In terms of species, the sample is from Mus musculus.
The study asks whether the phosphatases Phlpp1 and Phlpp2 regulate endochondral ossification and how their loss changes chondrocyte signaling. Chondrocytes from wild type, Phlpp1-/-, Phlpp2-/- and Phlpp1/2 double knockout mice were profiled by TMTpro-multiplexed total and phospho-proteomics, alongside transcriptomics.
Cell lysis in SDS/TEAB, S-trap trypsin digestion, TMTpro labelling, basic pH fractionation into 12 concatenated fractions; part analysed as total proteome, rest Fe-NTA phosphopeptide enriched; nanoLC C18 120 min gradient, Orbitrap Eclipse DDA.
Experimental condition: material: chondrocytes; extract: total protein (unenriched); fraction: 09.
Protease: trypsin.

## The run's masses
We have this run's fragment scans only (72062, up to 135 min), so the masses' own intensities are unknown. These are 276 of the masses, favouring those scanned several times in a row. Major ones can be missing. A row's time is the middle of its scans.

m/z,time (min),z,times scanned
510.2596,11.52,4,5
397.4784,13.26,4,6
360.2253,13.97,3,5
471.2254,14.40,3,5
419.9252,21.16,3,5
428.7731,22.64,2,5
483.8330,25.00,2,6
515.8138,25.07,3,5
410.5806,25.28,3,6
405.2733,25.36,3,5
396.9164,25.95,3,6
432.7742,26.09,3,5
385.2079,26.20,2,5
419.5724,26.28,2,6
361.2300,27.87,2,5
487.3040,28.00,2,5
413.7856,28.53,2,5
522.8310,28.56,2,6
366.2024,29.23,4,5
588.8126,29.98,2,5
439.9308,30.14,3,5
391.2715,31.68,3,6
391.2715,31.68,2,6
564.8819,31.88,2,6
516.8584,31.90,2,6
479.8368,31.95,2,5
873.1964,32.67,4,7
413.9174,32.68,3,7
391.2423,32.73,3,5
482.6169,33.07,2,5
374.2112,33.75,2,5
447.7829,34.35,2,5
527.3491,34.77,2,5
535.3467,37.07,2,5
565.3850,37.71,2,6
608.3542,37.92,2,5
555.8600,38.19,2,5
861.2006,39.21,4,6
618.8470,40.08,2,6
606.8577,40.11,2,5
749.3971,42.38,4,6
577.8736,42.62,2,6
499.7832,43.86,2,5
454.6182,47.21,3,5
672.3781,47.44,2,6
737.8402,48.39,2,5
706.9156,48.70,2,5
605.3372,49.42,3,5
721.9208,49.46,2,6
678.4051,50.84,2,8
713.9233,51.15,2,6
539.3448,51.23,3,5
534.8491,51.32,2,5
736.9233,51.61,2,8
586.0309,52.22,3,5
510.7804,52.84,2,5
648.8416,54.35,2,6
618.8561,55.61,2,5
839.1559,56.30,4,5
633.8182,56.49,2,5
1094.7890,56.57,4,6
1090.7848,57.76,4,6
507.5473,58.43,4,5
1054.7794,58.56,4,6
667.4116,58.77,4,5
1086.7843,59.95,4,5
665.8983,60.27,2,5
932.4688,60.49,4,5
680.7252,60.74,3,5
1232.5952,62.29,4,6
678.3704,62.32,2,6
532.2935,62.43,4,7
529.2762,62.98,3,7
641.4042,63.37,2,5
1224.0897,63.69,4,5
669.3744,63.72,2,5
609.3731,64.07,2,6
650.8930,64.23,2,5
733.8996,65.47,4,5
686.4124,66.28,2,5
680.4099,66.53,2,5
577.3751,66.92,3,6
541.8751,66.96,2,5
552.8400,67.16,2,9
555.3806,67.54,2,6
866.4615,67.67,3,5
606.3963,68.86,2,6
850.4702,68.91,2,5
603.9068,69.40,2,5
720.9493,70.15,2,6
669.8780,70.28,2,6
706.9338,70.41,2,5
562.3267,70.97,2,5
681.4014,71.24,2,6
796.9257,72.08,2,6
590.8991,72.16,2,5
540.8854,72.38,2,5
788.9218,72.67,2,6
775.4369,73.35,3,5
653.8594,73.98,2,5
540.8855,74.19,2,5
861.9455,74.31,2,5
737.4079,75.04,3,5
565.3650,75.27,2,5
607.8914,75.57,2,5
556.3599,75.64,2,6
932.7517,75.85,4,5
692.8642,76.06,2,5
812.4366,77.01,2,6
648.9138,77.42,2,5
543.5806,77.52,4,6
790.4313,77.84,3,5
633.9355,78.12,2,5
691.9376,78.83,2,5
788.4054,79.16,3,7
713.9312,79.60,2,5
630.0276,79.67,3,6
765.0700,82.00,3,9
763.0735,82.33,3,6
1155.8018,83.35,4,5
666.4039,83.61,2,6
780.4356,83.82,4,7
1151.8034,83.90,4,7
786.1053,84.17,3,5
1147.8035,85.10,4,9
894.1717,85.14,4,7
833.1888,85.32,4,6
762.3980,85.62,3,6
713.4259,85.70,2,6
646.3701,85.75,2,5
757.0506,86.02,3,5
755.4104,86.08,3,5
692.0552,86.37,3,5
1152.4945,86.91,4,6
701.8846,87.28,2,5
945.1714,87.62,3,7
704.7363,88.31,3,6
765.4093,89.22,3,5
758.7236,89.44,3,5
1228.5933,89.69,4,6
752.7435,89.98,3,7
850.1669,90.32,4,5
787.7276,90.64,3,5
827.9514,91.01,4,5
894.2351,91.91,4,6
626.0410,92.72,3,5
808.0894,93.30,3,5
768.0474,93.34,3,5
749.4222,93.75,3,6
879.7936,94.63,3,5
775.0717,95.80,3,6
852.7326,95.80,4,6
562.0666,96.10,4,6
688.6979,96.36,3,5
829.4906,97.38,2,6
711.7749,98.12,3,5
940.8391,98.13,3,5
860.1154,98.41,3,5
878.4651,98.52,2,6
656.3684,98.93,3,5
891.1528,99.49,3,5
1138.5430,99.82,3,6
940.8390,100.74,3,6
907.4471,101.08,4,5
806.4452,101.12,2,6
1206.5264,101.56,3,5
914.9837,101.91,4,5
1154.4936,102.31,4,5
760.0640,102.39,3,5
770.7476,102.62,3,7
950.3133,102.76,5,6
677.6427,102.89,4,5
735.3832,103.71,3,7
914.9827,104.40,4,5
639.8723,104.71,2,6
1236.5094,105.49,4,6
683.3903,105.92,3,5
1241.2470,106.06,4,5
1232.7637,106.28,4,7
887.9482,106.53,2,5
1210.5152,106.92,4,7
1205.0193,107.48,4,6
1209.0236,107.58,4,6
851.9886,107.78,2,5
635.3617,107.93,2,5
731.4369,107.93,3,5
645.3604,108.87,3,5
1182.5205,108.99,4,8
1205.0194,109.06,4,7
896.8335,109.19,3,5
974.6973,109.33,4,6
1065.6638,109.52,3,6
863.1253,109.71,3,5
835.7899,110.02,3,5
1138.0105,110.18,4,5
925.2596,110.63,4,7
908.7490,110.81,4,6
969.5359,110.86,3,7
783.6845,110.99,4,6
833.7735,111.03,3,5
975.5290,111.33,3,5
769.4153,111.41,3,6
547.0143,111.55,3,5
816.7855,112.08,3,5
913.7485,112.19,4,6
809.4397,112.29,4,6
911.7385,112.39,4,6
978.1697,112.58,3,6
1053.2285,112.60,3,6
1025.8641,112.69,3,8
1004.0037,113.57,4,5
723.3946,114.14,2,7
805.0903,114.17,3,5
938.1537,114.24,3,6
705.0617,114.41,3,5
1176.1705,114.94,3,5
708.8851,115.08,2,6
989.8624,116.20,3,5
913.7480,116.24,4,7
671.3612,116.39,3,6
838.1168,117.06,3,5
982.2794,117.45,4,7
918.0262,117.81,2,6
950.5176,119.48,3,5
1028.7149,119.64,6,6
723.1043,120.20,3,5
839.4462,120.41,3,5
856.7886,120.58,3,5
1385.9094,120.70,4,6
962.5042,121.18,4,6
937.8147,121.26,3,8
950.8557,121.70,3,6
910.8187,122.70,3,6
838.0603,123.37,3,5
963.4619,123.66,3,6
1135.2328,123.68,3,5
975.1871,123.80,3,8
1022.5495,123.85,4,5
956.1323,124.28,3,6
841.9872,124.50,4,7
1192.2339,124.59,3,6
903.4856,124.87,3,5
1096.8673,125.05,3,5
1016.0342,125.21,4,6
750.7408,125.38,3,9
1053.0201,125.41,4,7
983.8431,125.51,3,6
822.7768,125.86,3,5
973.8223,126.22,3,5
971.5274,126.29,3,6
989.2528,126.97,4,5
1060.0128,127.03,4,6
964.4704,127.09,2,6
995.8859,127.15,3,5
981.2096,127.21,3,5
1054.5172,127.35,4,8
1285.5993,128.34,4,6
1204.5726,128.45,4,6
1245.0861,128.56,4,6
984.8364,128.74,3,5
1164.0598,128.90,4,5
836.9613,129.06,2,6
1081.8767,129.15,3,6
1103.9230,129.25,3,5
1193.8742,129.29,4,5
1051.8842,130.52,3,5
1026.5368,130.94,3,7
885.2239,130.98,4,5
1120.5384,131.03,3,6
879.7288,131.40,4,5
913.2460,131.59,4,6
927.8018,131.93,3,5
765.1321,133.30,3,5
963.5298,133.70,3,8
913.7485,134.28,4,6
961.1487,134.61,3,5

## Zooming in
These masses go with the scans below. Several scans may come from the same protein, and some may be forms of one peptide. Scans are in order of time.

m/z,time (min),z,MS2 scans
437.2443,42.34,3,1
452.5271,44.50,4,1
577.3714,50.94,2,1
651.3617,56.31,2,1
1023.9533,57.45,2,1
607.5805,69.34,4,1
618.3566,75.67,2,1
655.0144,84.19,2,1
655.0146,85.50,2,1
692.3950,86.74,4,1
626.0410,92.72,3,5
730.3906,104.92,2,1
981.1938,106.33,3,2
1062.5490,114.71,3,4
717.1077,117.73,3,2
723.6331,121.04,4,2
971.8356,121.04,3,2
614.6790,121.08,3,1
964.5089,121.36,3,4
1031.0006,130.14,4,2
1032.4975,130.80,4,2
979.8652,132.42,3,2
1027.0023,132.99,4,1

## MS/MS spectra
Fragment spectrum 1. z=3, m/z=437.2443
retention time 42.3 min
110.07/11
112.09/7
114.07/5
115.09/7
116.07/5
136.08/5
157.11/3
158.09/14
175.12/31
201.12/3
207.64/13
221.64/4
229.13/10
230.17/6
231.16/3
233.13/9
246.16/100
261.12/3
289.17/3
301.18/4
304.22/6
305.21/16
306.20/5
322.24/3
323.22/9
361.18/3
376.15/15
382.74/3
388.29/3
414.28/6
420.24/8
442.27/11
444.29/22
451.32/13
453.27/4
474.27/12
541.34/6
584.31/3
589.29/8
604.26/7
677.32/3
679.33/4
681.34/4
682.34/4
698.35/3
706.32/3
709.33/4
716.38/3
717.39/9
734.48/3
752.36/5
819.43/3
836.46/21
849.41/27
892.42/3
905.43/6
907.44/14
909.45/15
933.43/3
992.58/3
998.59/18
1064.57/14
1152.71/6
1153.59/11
Suggested sequence: [TMTpro]-RPYDLDAR
Certainty: secure, 99%
Runners-up: none found
From: Scaffold attachment factor B2 (Safb2, Q80YR5)
Peak annotations: 175.12 y1 | 246.16 y2 | 361.18 y3 | 474.27 y4 | 589.29 y5 | 752.36 y6 | 849.41 y7 | 231.16 b1^2 | 836.46 b4 | 1064.57 b6 | 157.11 y1-H2O | 158.09 y1-NH3 | 229.13 y2-NH3 | 541.34 b2-NH3 | 819.43 b4-NH3 | 233.13 internal PY-CO | 261.12 internal PY | 376.15 internal PYD | 604.26 internal PYDLD | 112.09 imm R-NH3 | 136.08 imm Y | 305.21 whole tag

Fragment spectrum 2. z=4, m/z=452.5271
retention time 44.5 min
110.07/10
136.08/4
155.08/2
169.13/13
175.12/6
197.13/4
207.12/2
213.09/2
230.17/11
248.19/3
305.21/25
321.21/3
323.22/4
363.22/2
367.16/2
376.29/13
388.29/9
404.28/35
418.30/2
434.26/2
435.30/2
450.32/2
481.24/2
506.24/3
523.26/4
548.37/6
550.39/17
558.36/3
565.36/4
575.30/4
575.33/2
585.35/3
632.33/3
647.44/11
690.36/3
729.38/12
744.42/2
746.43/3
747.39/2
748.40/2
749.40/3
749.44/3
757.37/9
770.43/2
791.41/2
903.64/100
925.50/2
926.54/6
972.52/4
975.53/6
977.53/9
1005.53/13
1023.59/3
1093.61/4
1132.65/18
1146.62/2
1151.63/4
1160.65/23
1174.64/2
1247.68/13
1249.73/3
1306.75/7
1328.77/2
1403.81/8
Suggested sequence: [TMTpro]-VPGPDRPHPVK[TMTpro]
Certainty: secure, 99%
Runners-up: none found
From: Scaffold attachment factor B2 (Safb2, Q80YR5)
Peak annotations: 550.39 y2 | 647.44 y3 | 1249.73 y8 | 1306.75 y9 | 1403.81 y10 | 404.28 b1 | 558.36 b3 | 770.43 b5 | 926.54 b6 | 1023.59 b7 | 1160.65 b8 | 376.29 a1 | 1132.65 a8 | 367.16 internal PGPD | 523.26 internal PGPDR | 110.07 imm H | 305.21 whole tag

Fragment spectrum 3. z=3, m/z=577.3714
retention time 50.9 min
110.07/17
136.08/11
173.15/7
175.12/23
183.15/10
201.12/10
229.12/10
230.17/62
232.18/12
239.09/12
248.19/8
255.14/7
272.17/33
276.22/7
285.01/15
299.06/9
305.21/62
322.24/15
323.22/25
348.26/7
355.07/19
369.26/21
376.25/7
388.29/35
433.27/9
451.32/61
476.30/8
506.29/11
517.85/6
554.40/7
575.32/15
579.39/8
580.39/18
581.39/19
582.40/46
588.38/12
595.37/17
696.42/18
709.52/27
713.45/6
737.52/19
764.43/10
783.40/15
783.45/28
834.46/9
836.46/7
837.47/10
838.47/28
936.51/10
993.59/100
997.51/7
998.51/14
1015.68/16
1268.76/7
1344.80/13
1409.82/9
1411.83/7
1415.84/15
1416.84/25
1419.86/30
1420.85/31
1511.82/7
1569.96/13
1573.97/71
Suggested sequence: [TMTpro]-K[TMTpro]PLSTSGK[TMTpro]
Certainty: secure, 99%
Runners-up: none found
From: Bromodomain-containing protein 3 (Brd3, Q8K2F0)
Peak annotations: 451.32 y1 | 595.37 y3 | 696.42 y4 | 783.45 y5 | 993.59 y7 | 737.52 b1 | 369.26 b1^2 | 517.85 b4^2 | 709.52 a1 | 305.21 whole tag

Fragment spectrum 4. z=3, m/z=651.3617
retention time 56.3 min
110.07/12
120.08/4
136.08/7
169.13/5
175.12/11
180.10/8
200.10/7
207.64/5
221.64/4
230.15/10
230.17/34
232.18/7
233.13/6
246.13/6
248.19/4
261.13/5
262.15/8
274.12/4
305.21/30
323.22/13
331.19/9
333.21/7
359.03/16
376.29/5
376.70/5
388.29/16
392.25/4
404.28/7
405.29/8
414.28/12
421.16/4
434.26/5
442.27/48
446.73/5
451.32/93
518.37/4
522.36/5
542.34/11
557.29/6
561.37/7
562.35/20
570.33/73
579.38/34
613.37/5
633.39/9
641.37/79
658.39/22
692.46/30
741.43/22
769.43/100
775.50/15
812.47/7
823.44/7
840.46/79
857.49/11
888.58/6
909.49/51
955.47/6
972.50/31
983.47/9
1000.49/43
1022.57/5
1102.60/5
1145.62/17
Suggested sequence: [TMTpro]-HQAQAC[Carbamidomethyl]LM[Oxidation]LQK[TMTpro]
Certainty: secure, 99%
Runners-up: none found
From: Myb-binding protein 1A (Mybbp1a, Q7TPV4)
Peak annotations: 451.32 y1 | 579.38 y2 | 692.46 y3 | 442.27 b1 | 221.64 b1^2 | 570.33 b2 | 641.37 b3 | 769.43 b4 | 840.46 b5 | 1000.49 b6 | 557.29 b7^2 | 561.37 y2-H2O | 562.35 y2-NH3 | 775.50 y4-CH4SO | 888.58 y5-CH4SO | 376.70 b4-NH3^2 | 823.44 b5-NH3 | 983.47 b6-NH3 | 414.28 a1 | 542.34 a2 | 613.37 a3 | 741.43 a4 | 812.47 a5 | 972.50 a6 | 200.10 internal QA | 233.13 internal LM[Oxidation]-CO | 246.13 internal C[Carbamidomethyl]L-CO | 261.13 internal LM[Oxidation] | 274.12 internal C[Carbamidomethyl]L | 421.16 internal C[Carbamidomethyl]LM[Oxidation] | 110.07 imm H | 305.21 whole tag

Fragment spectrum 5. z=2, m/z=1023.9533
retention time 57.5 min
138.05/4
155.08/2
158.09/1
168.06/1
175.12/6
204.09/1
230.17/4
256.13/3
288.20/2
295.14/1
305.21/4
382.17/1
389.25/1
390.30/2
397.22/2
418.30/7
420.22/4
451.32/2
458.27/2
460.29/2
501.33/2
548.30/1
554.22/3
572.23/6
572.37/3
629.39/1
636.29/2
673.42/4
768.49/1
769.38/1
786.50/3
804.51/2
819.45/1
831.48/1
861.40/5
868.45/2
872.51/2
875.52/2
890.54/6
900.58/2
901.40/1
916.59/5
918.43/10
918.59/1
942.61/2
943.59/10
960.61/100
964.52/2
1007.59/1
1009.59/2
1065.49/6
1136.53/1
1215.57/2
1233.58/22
Suggested sequence: [Acetyl]-AEPGTGSGDPAFGPGASESGTR
Certainty: probable, 90%
Runners-up: none found
From: Scaffold attachment factor B2 (Safb2, Q80YR5)
Peak annotations: 175.12 y1 | 420.22 y4 | 636.29 y6 | 861.40 y9 | 918.43 y10 | 1065.49 y11 | 1136.53 y12 | 1233.58 y13 | 158.09 y1-NH3 | 901.40 y10-NH3 | 1215.57 y13-H2O | 256.13 internal PGT

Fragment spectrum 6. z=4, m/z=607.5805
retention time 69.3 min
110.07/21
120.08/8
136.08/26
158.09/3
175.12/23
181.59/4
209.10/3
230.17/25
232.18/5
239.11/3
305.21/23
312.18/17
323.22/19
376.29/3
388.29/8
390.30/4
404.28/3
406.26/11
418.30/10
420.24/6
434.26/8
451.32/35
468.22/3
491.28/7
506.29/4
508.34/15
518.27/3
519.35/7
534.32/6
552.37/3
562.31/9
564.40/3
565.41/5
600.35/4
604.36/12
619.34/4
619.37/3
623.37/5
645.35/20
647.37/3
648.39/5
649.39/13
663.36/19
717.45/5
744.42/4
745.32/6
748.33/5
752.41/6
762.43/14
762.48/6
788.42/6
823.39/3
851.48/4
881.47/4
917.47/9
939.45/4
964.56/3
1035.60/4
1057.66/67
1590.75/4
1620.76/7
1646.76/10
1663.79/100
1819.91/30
Suggested sequence: [TMTpro]-EGATVYATGTHALVEDGK[TMTpro]
Certainty: secure, 99%
Runners-up: none found
From: Pyrroline-5-carboxylate reductase 2 (Pycr2, Q922Q4)
Peak annotations: 451.32 y1 | 508.34 y2 | 623.37 y3 | 752.41 y4 | 851.48 y5 | 964.56 y6 | 1035.60 y7 | 434.26 b1 | 491.28 b2 | 562.31 b3 | 663.36 b4 | 762.43 b5 | 645.35 b4-H2O | 744.42 b5-H2O | 406.26 a1 | 534.32 a3 | 110.07 imm H | 136.08 imm Y | 305.21 whole tag

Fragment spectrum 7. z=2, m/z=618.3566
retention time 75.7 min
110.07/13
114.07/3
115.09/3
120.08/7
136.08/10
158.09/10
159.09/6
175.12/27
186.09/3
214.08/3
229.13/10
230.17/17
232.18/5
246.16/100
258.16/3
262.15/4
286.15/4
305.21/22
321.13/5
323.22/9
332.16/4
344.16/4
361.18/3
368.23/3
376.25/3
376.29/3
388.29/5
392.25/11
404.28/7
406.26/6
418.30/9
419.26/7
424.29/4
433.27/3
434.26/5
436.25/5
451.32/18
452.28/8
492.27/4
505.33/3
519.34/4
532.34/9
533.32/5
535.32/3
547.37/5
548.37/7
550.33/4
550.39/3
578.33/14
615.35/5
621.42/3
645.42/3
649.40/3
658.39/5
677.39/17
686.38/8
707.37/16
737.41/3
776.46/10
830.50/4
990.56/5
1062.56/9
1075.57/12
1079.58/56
Suggested sequence: [TMTpro]-SWVVVDAR
Certainty: secure, 99%
Runners-up: none found
From: X-ray repair cross-complementing protein 5 (Xrcc5, P27641)
Peak annotations: 175.12 y1 | 246.16 y2 | 361.18 y3 | 658.39 y6 | 392.25 b1 | 578.33 b2 | 677.39 b3 | 776.46 b4 | 990.56 b6 | 158.09 y1-NH3 | 229.13 y2-NH3 | 344.16 y3-NH3 | 550.33 a2 | 649.40 a3 | 159.09 imm W | 305.21 whole tag

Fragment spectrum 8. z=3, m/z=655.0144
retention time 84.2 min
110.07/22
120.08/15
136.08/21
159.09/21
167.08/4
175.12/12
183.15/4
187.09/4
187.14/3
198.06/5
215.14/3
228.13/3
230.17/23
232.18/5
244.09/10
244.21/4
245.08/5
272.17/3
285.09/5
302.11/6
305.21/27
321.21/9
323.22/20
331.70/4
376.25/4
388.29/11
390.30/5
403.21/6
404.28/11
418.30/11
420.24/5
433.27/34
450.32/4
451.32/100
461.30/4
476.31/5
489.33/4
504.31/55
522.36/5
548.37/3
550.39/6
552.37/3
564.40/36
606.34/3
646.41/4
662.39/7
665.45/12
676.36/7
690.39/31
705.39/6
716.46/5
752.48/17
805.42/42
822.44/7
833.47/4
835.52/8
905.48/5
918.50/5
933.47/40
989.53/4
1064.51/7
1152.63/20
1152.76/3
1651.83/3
Suggested sequence: [TMTpro]-QAWDQMM[Oxidation]STLK[TMTpro]
Certainty: probable, 95%
Runners-up: none found
From: Myb-binding protein 1A (Mybbp1a, Q7TPV4)
Peak annotations: 451.32 y1 | 564.40 y2 | 665.45 y3 | 752.48 y4 | 433.27 b1 | 504.31 b2 | 690.39 b3 | 805.42 b4 | 933.47 b5 | 1064.51 b6 | 835.52 y5-CH4SO | 476.31 a2 | 662.39 a3 | 905.48 a5 | 187.14 internal TL-CO | 215.14 internal TL | 244.09 internal DQ | 302.11 internal WD | 159.09 imm W | 305.21 whole tag

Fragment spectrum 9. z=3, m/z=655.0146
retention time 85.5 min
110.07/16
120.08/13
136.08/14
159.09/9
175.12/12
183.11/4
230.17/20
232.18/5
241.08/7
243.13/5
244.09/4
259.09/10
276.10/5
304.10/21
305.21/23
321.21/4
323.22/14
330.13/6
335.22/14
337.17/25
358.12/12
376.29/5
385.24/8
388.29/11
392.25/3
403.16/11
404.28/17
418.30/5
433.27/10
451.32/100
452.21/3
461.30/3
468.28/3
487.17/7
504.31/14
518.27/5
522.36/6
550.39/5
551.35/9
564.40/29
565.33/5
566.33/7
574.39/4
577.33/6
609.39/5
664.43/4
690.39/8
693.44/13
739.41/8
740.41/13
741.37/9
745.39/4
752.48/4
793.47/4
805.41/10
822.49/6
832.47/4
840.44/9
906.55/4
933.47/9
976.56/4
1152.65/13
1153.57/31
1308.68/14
Same precursor as scan 8. The peaks in common include that scan's b1, b2, b3, b4, b5, y1, y2 and y4.
Suggested sequence: [TMTpro]-QAWDQMM[Oxidation]STLK[TMTpro]
Certainty: uncertain, 55%
Runners-up: [TMTpro]-QAWDQM[Oxidation]MSTLK[TMTpro], uncertain, 40%
From: Myb-binding protein 1A (Mybbp1a, Q7TPV4)
Peak annotations (best match): 451.32 y1 | 564.40 y2 | 752.48 y4 | 433.27 b1 | 504.31 b2 | 690.39 b3 | 805.41 b4 | 933.47 b5 | 159.09 imm W | 305.21 whole tag

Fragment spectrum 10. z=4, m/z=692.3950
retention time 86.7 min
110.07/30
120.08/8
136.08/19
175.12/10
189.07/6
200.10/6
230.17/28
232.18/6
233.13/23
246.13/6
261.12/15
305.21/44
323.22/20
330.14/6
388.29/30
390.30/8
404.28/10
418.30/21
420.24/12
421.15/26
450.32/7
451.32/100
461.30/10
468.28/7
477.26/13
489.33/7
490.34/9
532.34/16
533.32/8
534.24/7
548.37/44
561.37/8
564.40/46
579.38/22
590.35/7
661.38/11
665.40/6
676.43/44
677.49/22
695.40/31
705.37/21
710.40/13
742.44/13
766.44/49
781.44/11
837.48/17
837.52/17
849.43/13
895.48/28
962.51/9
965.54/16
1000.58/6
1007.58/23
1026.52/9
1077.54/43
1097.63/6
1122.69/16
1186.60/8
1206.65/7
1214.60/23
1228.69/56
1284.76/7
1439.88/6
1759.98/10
Suggested sequence: [TMTpro]-GDLDSGLDHLK[TMTpro]PSFPQK[TMTpro]
Certainty: secure, 99%
Runners-up: none found
From: X-ray repair cross-complementing protein 5 (Xrcc5, P27641)
Peak annotations: 451.32 y1 | 579.38 y2 | 676.43 y3 | 1007.58 y6 | 1439.88 y7 | 477.26 b2 | 590.35 b3 | 705.37 b4 | 849.43 b6 | 962.51 b7 | 1077.54 b8 | 1214.60 b9 | 1759.98 b11 | 1186.60 a9 | 110.07 imm H | 120.08 imm F | 305.21 whole tag
Likely co-fragmented peptide: [TMTpro]-YLEANMTQSALPK[TMTpro] (3+, m/z 692.06): 548.37 y2 | 710.40 b3 | 781.44 b4 | 895.48 b5 | 1026.52 b6

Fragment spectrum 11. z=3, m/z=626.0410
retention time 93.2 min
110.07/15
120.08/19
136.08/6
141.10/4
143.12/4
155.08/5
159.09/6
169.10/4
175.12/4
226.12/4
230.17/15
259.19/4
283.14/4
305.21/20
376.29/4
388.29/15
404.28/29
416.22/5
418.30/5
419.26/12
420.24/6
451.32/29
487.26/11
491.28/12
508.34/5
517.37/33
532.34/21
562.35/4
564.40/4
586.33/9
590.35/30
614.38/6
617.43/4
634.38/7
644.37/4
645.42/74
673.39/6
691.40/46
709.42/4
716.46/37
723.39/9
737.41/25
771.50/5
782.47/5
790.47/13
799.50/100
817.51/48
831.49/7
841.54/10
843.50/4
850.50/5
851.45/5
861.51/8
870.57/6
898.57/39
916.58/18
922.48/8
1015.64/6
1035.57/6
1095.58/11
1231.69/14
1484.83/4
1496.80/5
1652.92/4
Suggested sequence: [TMTpro]-NLLPVLAQHVAGPSR
Certainty: secure, 99%
Runners-up: none found
From: Myb-binding protein 1A (Mybbp1a, Q7TPV4)
Peak annotations: 175.12 y1 | 416.22 y4 | 487.26 y5 | 586.33 y6 | 723.39 y7 | 851.45 y8 | 922.48 y9 | 1035.57 y10 | 1231.69 y12 | 419.26 b1 | 532.34 b2 | 645.42 b3 | 841.54 b5 | 617.43 a3 | 226.12 internal AGP | 110.07 imm H | 305.21 whole tag

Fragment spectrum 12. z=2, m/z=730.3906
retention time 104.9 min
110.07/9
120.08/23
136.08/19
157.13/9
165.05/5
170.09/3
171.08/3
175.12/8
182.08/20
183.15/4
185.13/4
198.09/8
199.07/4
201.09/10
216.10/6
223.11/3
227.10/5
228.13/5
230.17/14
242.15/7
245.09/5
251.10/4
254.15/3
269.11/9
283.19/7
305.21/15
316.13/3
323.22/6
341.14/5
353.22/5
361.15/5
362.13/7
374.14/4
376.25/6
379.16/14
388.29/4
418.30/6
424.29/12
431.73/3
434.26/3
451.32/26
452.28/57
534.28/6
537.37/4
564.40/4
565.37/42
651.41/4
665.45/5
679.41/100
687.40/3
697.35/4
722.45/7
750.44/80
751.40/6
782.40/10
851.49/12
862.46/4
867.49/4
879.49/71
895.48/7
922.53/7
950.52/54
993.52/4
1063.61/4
Suggested sequence: [TMTpro]-FLNAEALQSY
Certainty: secure, 99%
Runners-up: none found
From: Myb-binding protein 1A (Mybbp1a, Q7TPV4)
Peak annotations: 182.08 y1 | 269.11 y2 | 452.28 b1 | 565.37 b2 | 679.41 b3 | 750.44 b4 | 879.49 b5 | 950.52 b6 | 1063.61 b7 | 251.10 y2-H2O | 379.16 y3-H2O | 862.46 b5-NH3 | 424.29 a1 | 537.37 a2 | 651.41 a3 | 722.45 a4 | 851.49 a5 | 922.53 a6 | 157.13 internal AL-CO | 185.13 internal AL | 198.09 internal QS-H2O | 201.09 internal AE | 216.10 internal QS | 228.13 internal LN | 242.15 internal LQ | 120.08 imm F | 136.08 imm Y | 305.21 whole tag

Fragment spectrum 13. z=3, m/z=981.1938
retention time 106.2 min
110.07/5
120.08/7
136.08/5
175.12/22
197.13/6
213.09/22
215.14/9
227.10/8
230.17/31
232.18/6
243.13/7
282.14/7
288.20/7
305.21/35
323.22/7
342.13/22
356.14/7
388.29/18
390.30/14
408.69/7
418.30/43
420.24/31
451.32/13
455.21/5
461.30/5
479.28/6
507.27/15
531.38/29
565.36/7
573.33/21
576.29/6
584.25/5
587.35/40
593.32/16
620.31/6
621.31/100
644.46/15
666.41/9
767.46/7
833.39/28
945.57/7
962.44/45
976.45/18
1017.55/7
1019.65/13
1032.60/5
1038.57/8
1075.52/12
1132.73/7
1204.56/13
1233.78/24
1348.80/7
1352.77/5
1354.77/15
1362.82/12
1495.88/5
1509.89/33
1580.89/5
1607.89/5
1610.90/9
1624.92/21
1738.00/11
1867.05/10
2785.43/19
Suggested sequence: [TMTpro]-DSNPDEIEIDFETLK[TMTpro]PTTLR
Certainty: secure, 99%
Runners-up: none found
From: Bromodomain-containing protein 3 (Brd3, Q8K2F0)
Peak annotations: 175.12 y1 | 288.20 y2 | 587.35 y5 | 1019.65 y6 | 1132.73 y7 | 1233.78 y8 | 1362.82 y9 | 1509.89 y10 | 1624.92 y11 | 1738.00 y12 | 1867.05 y13 | 420.24 b1 | 507.27 b2 | 621.31 b3 | 833.39 b5 | 962.44 b6 | 1075.52 b7 | 1204.56 b8 | 1607.89 y11-NH3 | 479.28 a2 | 593.32 a3 | 197.13 internal TL-H2O | 213.09 internal PD | 215.14 internal TL | 243.13 internal EI | 342.13 internal PDE | 455.21 internal PDEI | 584.25 internal PDEIE | 120.08 imm F | 305.21 whole tag

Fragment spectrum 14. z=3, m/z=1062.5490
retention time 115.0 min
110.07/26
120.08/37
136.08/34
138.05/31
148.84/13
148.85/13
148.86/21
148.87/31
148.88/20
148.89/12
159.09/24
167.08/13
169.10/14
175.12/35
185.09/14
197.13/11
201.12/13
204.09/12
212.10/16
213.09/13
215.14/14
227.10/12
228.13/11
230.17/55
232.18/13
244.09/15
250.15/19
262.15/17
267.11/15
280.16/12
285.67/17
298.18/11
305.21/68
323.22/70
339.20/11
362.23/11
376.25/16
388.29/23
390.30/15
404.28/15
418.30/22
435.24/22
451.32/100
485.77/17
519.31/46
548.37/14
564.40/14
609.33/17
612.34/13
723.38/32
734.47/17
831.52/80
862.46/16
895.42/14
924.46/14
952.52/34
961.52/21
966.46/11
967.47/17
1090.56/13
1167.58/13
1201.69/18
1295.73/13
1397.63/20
Suggested sequence: unassigned

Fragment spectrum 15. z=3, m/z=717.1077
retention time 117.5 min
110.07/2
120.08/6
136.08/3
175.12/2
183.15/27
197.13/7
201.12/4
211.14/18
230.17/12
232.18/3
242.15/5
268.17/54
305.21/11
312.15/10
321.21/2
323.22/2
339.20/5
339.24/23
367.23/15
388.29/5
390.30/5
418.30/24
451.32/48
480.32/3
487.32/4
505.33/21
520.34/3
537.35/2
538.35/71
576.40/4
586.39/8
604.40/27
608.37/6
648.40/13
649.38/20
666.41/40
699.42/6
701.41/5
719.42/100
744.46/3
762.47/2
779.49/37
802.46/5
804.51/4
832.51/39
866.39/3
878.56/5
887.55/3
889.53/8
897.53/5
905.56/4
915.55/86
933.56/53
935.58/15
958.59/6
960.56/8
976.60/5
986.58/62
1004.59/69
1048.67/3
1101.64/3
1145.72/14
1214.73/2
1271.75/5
Suggested sequence: [TMTpro]-LSVDLTAPLGVLQSK[TMTpro]
Certainty: secure, 99%
Runners-up: none found
From: Myb-binding protein 1A (Mybbp1a, Q7TPV4)
Peak annotations: 451.32 y1 | 538.35 y2 | 666.41 y3 | 779.49 y4 | 878.56 y5 | 935.58 y6 | 1048.67 y7 | 1145.72 y8 | 418.30 b1 | 505.33 b2 | 604.40 b3 | 719.42 b4 | 832.51 b5 | 933.56 b6 | 1004.59 b7 | 1101.64 b8 | 1214.73 b9 | 1271.75 b10 | 520.34 y2-H2O | 648.40 y3-H2O | 649.38 y3-NH3 | 762.47 y4-NH3 | 487.32 b2-H2O | 586.39 b3-H2O | 701.41 b4-H2O | 915.55 b6-H2O | 986.58 b7-H2O | 390.30 a1 | 576.40 a3 | 804.51 a5 | 905.56 a6 | 976.60 a7 | 183.15 internal PL-CO | 211.14 internal PL | 242.15 internal LQ | 268.17 internal PLG | 339.20 internal APLG | 367.23 internal PLGV | 480.32 internal PLGVL | 608.37 internal PLGVLQ | 305.21 whole tag

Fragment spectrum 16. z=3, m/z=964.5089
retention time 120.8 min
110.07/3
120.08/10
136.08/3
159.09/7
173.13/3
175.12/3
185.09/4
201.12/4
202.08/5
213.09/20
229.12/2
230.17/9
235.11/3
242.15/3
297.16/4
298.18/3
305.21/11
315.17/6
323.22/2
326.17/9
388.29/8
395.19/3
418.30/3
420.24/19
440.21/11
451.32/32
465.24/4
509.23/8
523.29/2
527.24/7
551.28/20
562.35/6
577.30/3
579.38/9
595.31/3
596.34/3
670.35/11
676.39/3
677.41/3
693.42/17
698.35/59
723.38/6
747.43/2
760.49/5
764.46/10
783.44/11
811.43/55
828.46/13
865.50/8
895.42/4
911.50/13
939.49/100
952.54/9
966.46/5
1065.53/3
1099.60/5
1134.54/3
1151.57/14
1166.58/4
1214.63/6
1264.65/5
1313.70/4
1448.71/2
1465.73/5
Suggested sequence: [TMTpro]-DMFLQPDLNSLVDFSTANQK[TMTpro]
Certainty: secure, 99%
Runners-up: none found
From: Myb-binding protein 1A (Mybbp1a, Q7TPV4)
Peak annotations: 451.32 y1 | 579.38 y2 | 693.42 y3 | 764.46 y4 | 865.50 y5 | 952.54 y6 | 1099.60 y7 | 1214.63 y8 | 1313.70 y9 | 420.24 b1 | 551.28 b2 | 698.35 b3 | 811.43 b4 | 939.49 b5 | 1151.57 b7 | 1264.65 b8 | 1465.73 b10 | 562.35 y2-NH3 | 676.39 y3-NH3 | 747.43 y4-NH3 | 1134.54 b7-NH3 | 1448.71 b10-NH3 | 523.29 a2 | 670.35 a3 | 783.44 a4 | 911.50 a5 | 173.13 internal SL-CO | 185.09 internal PD-CO | 201.12 internal SL | 202.08 internal NS | 213.09 internal PD | 229.12 internal DL | 235.11 internal FS | 242.15 internal LQ | 297.16 internal LNS-H2O | 315.17 internal LNS | 326.17 internal PDL | 440.21 internal PDLN | 527.24 internal PDLNS | 120.08 imm F | 305.21 whole tag

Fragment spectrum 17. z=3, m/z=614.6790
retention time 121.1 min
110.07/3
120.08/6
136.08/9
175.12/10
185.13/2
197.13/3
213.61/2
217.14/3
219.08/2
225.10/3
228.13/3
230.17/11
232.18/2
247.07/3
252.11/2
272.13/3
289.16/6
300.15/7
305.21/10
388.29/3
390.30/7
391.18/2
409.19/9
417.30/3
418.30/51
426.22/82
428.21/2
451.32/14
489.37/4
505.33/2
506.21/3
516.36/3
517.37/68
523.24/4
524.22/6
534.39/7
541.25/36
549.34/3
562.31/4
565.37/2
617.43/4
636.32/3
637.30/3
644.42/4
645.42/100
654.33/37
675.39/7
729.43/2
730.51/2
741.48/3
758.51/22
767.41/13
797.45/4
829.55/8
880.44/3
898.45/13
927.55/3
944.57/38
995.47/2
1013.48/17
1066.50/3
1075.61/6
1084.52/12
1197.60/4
Suggested sequence: [TMTpro]-LVQLADMLLN[Deamidated]HNR
Certainty: secure, 99%
Runners-up: none found
From: Myb-binding protein 1A (Mybbp1a, Q7TPV4)
Peak annotations: 175.12 y1 | 289.16 y2 | 426.22 y3 | 213.61 y3^2 | 541.25 y4 | 654.33 y5 | 767.41 y6 | 898.45 y7 | 1013.48 y8 | 1084.52 y9 | 1197.60 y10 | 418.30 b1 | 517.37 b2 | 645.42 b3 | 758.51 b4 | 829.55 b5 | 944.57 b6 | 1075.61 b7 | 272.13 y2-NH3 | 409.19 y3-NH3 | 523.24 y4-H2O | 524.22 y4-NH3 | 637.30 y5-NH3 | 995.47 y8-H2O | 1066.50 y9-H2O | 741.48 b4-NH3 | 927.55 b6-NH3 | 390.30 a1 | 489.37 a2 | 617.43 a3 | 730.51 a4 | 185.13 internal LA | 219.08 internal DM-CO | 228.13 internal VQ | 247.07 internal DM | 252.11 internal HN | 300.15 internal LAD | 428.21 internal QLAD | 110.07 imm H | 305.21 whole tag

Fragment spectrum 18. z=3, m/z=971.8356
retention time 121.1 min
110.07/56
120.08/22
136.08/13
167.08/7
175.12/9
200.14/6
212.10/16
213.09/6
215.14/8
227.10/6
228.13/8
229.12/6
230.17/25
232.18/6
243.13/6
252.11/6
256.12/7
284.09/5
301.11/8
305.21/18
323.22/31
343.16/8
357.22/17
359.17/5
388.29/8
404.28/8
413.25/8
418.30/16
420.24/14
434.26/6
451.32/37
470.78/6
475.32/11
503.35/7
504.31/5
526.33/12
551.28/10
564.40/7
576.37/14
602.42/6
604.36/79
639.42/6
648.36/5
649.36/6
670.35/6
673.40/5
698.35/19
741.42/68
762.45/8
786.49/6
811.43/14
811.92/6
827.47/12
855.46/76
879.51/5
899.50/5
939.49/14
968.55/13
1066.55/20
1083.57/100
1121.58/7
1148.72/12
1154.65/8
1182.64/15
Suggested sequence: [TMTpro]-DMFLQPDLNSLVDFSTANQK[TMTpro] with a sodium ion in place of a proton (+21.982 Da); the site is not settled
Certainty: uncertain, 40%
Runners-up: another sequence or form, uncertain, 60%
From: Myb-binding protein 1A (Mybbp1a, Q7TPV4), if the peptide is right
Peak annotations: 451.32 y1 | 420.24 b1 | 551.28 b2 | 698.35 b3 | 811.43 b4 | 939.49 b5 | 670.35 a3 | 120.08 imm F | 305.21 whole tag

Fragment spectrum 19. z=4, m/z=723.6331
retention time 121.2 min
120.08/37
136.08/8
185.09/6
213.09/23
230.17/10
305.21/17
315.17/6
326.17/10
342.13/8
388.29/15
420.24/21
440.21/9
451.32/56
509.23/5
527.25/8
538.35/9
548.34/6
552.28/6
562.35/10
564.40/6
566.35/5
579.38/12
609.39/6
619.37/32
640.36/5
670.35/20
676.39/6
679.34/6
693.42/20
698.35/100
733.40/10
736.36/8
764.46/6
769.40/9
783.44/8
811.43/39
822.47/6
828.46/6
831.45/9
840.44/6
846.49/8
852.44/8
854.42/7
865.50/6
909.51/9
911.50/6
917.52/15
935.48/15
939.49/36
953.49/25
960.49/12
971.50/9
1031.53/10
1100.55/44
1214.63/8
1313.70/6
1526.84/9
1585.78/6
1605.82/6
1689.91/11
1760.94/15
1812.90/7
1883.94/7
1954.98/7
Same neutral mass as scan 16, at another charge and at about the same time. Shared peaks include that scan's b5, y1, y2, y3, y4, y5, y8 and y9.
Suggested sequence: [TMTpro]-DMFLQPDLNSLVDFSTANQK[TMTpro]
Certainty: secure, 99%
Runners-up: none found
From: Myb-binding protein 1A (Mybbp1a, Q7TPV4)
Peak annotations: 451.32 y1 | 579.38 y2 | 693.42 y3 | 764.46 y4 | 865.50 y5 | 1214.63 y8 | 1313.70 y9 | 420.24 b1 | 698.35 b3 | 811.43 b4 | 939.49 b5 | 562.35 y2-NH3 | 676.39 y3-NH3 | 670.35 a3 | 783.44 a4 | 911.50 a5 | 185.09 internal PD-CO | 213.09 internal PD | 315.17 internal LNS | 326.17 internal PDL | 440.21 internal PDLN | 527.25 internal PDLNS | 120.08 imm F | 305.21 whole tag

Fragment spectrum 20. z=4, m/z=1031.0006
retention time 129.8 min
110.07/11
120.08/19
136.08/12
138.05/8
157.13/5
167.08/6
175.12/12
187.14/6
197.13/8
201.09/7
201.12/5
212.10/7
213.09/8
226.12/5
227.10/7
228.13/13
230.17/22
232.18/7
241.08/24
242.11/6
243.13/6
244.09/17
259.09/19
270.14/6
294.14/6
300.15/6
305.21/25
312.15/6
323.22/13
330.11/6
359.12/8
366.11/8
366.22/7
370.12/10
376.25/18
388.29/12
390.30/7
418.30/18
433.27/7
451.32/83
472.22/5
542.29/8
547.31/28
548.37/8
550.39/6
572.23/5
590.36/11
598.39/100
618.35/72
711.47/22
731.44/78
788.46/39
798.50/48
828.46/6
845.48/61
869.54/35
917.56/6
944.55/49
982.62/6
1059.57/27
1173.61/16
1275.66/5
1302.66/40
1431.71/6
Suggested sequence: [TMTpro]-AGNALGGVDNEEEEELGDEAM[Oxidation]M[Oxidation]ALDQNLASLFK[TMTpro]
Certainty: secure, 99%
Runners-up: none found
From: Myb-binding protein 1A (Mybbp1a, Q7TPV4)
Peak annotations: 451.32 y1 | 598.39 y2 | 711.47 y3 | 798.50 y4 | 869.54 y5 | 982.62 y6 | 376.25 b1 | 433.27 b2 | 547.31 b3 | 618.35 b4 | 731.44 b5 | 788.46 b6 | 845.48 b7 | 944.55 b8 | 1059.57 b9 | 1173.61 b10 | 1302.66 b11 | 1431.71 b12 | 828.46 b7-NH3 | 590.36 a4 | 201.09 internal EA | 201.12 internal SL | 228.13 internal NL | 241.08 internal EE-H2O | 243.13 internal EL | 244.09 internal NE | 259.09 internal EE | 300.15 internal ELG | 359.12 internal DNE | 366.11 internal AM[Oxidation]M[Oxidation] | 120.08 imm F | 305.21 whole tag

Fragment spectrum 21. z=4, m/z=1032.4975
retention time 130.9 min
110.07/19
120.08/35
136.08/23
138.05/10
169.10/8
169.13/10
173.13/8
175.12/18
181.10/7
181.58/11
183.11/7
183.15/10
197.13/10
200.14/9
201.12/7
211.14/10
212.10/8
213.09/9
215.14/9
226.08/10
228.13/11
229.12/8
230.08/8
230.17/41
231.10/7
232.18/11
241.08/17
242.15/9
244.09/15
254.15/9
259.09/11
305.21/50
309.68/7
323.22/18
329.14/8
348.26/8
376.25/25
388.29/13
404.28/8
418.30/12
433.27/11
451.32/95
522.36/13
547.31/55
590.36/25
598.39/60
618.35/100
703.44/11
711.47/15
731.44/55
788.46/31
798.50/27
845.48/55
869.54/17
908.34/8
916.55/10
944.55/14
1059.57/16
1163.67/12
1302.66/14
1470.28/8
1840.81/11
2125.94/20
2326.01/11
Suggested sequence: [TMTpro]-AGNALGGVDNEEEEELGDEAMM[Oxidation]ALDQNLASLFK[TMTpro], carrying a sodium ion in place of a proton (+21.982 Da) at an undetermined site
Certainty: uncertain, 50%
Runners-up: [TMTpro]-AGNALGGVDNEEEEELGDEAM[Oxidation]MALDQNLASLFK[TMTpro] plus a sodium ion in place of a proton (+21.982 Da), site not determined, uncertain, 40%
From: Myb-binding protein 1A (Mybbp1a, Q7TPV4)
Peak annotations (best match): 451.32 y1 | 598.39 y2 | 711.47 y3 | 798.50 y4 | 869.54 y5 | 376.25 b1 | 433.27 b2 | 547.31 b3 | 618.35 b4 | 731.44 b5 | 788.46 b6 | 845.48 b7 | 944.55 b8 | 1059.57 b9 | 1302.66 b11 | 1840.81 b15 | 2125.94 b18 | 2326.01 b20 | 348.26 a1 | 590.36 a4 | 703.44 a5 | 916.55 a8 | 173.13 internal SL-CO | 183.11 internal SL-H2O | 200.14 internal NL-CO | 201.12 internal SL | 226.08 internal NE-H2O | 228.13 internal NL | 229.12 internal LD | 230.08 internal DN | 231.10 internal EE-CO | 241.08 internal EE-H2O | 242.15 internal ALG | 244.09 internal NE | 259.09 internal EE | 329.14 internal VDN | 120.08 imm F | 305.21 whole tag

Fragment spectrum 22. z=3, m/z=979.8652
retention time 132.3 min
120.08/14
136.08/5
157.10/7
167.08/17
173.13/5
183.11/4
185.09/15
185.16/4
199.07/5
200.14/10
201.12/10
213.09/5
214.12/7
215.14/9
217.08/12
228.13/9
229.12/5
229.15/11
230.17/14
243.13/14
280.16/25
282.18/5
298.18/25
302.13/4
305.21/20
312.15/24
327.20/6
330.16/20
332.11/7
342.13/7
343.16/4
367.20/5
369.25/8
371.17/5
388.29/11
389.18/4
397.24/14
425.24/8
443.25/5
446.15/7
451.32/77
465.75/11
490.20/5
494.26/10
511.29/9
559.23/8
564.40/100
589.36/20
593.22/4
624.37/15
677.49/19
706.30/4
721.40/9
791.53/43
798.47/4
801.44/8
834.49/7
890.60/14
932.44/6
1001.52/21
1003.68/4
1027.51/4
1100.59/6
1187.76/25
Suggested sequence: LESLMGSVDLFSEDNIPSLVNILK[TMTpro]
Certainty: probable, 90%
Runners-up: none found
From: Myb-binding protein 1A (Mybbp1a, Q7TPV4)
Peak annotations: 451.32 y1 | 564.40 y2 | 677.49 y3 | 791.53 y4 | 890.60 y5 | 1003.68 y6 | 1187.76 y8 | 243.13 b2 | 330.16 b3 | 443.25 b4 | 932.44 b9 | 312.15 b3-H2O | 425.24 b4-H2O | 1027.51 b10-H2O | 215.14 a2 | 157.10 internal PS-CO | 167.08 internal PS-H2O | 173.13 internal SL-CO | 183.11 internal SL-H2O | 185.09 internal PS | 199.07 internal ES-H2O | 200.14 internal NI-CO | 201.12 internal SL | 214.12 internal VN | 217.08 internal ES | 228.13 internal NI | 229.12 internal DL | 280.16 internal IPS-H2O | 298.18 internal IPS | 302.13 internal SVD | 327.20 internal LVN | 332.11 internal SED | 343.16 internal DNI | 389.18 internal SLMG | 397.24 internal PSLV | 446.15 internal SEDN | 511.29 internal PSLVN | 624.37 internal PSLVNI | 120.08 imm F | 305.21 whole tag

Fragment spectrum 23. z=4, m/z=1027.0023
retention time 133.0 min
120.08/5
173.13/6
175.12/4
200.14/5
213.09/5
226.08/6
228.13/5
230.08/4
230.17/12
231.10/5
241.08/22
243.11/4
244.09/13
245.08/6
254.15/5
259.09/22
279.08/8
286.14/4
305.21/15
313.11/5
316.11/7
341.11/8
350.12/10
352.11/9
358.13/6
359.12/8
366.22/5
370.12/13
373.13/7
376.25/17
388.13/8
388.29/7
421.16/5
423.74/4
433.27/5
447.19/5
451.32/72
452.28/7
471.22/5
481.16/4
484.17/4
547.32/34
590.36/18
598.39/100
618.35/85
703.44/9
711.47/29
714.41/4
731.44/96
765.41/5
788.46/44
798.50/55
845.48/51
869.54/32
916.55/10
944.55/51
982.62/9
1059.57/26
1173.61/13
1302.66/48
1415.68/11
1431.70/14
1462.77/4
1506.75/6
Relative to scan 20, this peptide measures about 15.99 Da lighter. The peaks in common include scan 20's b11, b12, y1, y2, y3, y4, y5 and y6.
Suggested sequence: [TMTpro]-AGNALGGVDNEEEEELGDEAMM[Oxidation]ALDQNLASLFK[TMTpro]
Certainty: uncertain, 50%
Runners-up: [TMTpro]-AGNALGGVDNEEEEELGDEAM[Oxidation]MALDQNLASLFK[TMTpro], uncertain, 45%
From: Myb-binding protein 1A (Mybbp1a, Q7TPV4)
Peak annotations (best match): 451.32 y1 | 598.39 y2 | 711.47 y3 | 798.50 y4 | 869.54 y5 | 982.62 y6 | 376.25 b1 | 433.27 b2 | 547.32 b3 | 618.35 b4 | 731.44 b5 | 788.46 b6 | 845.48 b7 | 944.55 b8 | 1059.57 b9 | 1173.61 b10 | 1302.66 b11 | 1431.70 b12 | 714.41 b5-NH3 | 590.36 a4 | 703.44 a5 | 916.55 a8 | 200.14 internal NL-CO | 226.08 internal NE-H2O | 228.13 internal NL | 230.08 internal DN | 231.10 internal EE-CO | 241.08 internal EE-H2O | 243.11 internal QN | 244.09 internal NE | 245.08 internal DE | 259.09 internal EE | 279.08 internal MM[Oxidation] | 286.14 internal LGD | 316.11 internal DEA | 341.11 internal DNE-H2O | 350.12 internal AMM[Oxidation] | 358.13 internal DQN | 359.12 internal DNE | 370.12 internal EEE-H2O | 373.13 internal NEE | 388.13 internal EEE | 421.16 internal AMM[Oxidation]A | 447.19 internal M[Oxidation]ALD | 471.22 internal LDQN | 120.08 imm F | 305.21 whole tag

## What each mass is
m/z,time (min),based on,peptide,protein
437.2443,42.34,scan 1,[TMTpro]-RPYDLDAR,Safb2
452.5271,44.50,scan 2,[TMTpro]-VPGPDRPHPVK[TMTpro],Safb2
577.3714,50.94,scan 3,[TMTpro]-K[TMTpro]PLSTSGK[TMTpro],Brd3
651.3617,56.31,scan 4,[TMTpro]-HQAQAC[Carbamidomethyl]LM[Oxidation]LQK[TMTpro],Mybbp1a
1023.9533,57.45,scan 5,[Acetyl]-AEPGTGSGDPAFGPGASESGTR,Safb2
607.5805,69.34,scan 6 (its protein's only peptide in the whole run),[TMTpro]-EGATVYATGTHALVEDGK[TMTpro],Pycr2 (rests on one peptide)
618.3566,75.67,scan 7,[TMTpro]-SWVVVDAR,Xrcc5
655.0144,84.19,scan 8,[TMTpro]-QAWDQMM[Oxidation]STLK[TMTpro],Mybbp1a
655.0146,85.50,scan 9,[TMTpro]-QAWDQMM[Oxidation]STLK[TMTpro] (site uncertain),Mybbp1a
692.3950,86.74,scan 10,[TMTpro]-GDLDSGLDHLK[TMTpro]PSFPQK[TMTpro],Xrcc5
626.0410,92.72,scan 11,[TMTpro]-NLLPVLAQHVAGPSR,Mybbp1a
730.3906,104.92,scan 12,[TMTpro]-FLNAEALQSY,Mybbp1a
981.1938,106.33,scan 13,[TMTpro]-DSNPDEIEIDFETLK[TMTpro]PTTLR,Brd3
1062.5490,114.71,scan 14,unknown,-
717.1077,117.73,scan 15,[TMTpro]-LSVDLTAPLGVLQSK[TMTpro],Mybbp1a
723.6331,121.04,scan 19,[TMTpro]-DMFLQPDLNSLVDFSTANQK[TMTpro],Mybbp1a
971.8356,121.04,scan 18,"[TMTpro]-DMFLQPDLNSLVDFSTANQK[TMTpro], carrying a sodium ion in place of a proton (+21.982 Da) at an undetermined site (only a guess)","Mybbp1a, if the peptide is right"
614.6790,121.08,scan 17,[TMTpro]-LVQLADMLLN[Deamidated]HNR,Mybbp1a
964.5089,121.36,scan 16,[TMTpro]-DMFLQPDLNSLVDFSTANQK[TMTpro],Mybbp1a
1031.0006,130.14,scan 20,[TMTpro]-AGNALGGVDNEEEEELGDEAM[Oxidation]M[Oxidation]ALDQNLASLFK[TMTpro],Mybbp1a
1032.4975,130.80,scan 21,"[TMTpro]-AGNALGGVDNEEEEELGDEAMM[Oxidation]ALDQNLASLFK[TMTpro] plus a sodium ion in place of a proton (+21.982 Da), site not determined (site uncertain)",Mybbp1a
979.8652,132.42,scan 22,LESLMGSVDLFSEDNIPSLVNILK[TMTpro],Mybbp1a
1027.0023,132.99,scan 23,[TMTpro]-AGNALGGVDNEEEEELGDEAMM[Oxidation]ALDQNLASLFK[TMTpro] (site uncertain),Mybbp1a

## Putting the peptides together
- Scans 1, 2 and 5: 3 peptides of Scaffold attachment factor B2 (Safb2, Q80YR5). These scans cover residues 2-23, 548-558 and 772-779 of its 991 residues.
- Scans 3 and 13: 2 peptides of Bromodomain-containing protein 3 (Brd3, Q8K2F0). These scans cover residues 609-628 and 644-651 of its 726 residues.
- Scans 4, 8, 9, 11, 12, 15, 16, 17, 19, 20, 21, 22 and 23: 9 peptides of Myb-binding protein 1A (Mybbp1a, Q7TPV4). These scans cover residues 227-250, 395-404, 410-429, 543-555, 569-579, 765-797, 1006-1020, 1023-1033 and 1098-1112 of its 1344 residues. Scan 18 may belong here too.
- Scans 7 and 10: 2 peptides of X-ray repair cross-complementing protein 5 (Xrcc5, P27641). These scans cover residues 179-195 and 275-282 of its 732 residues.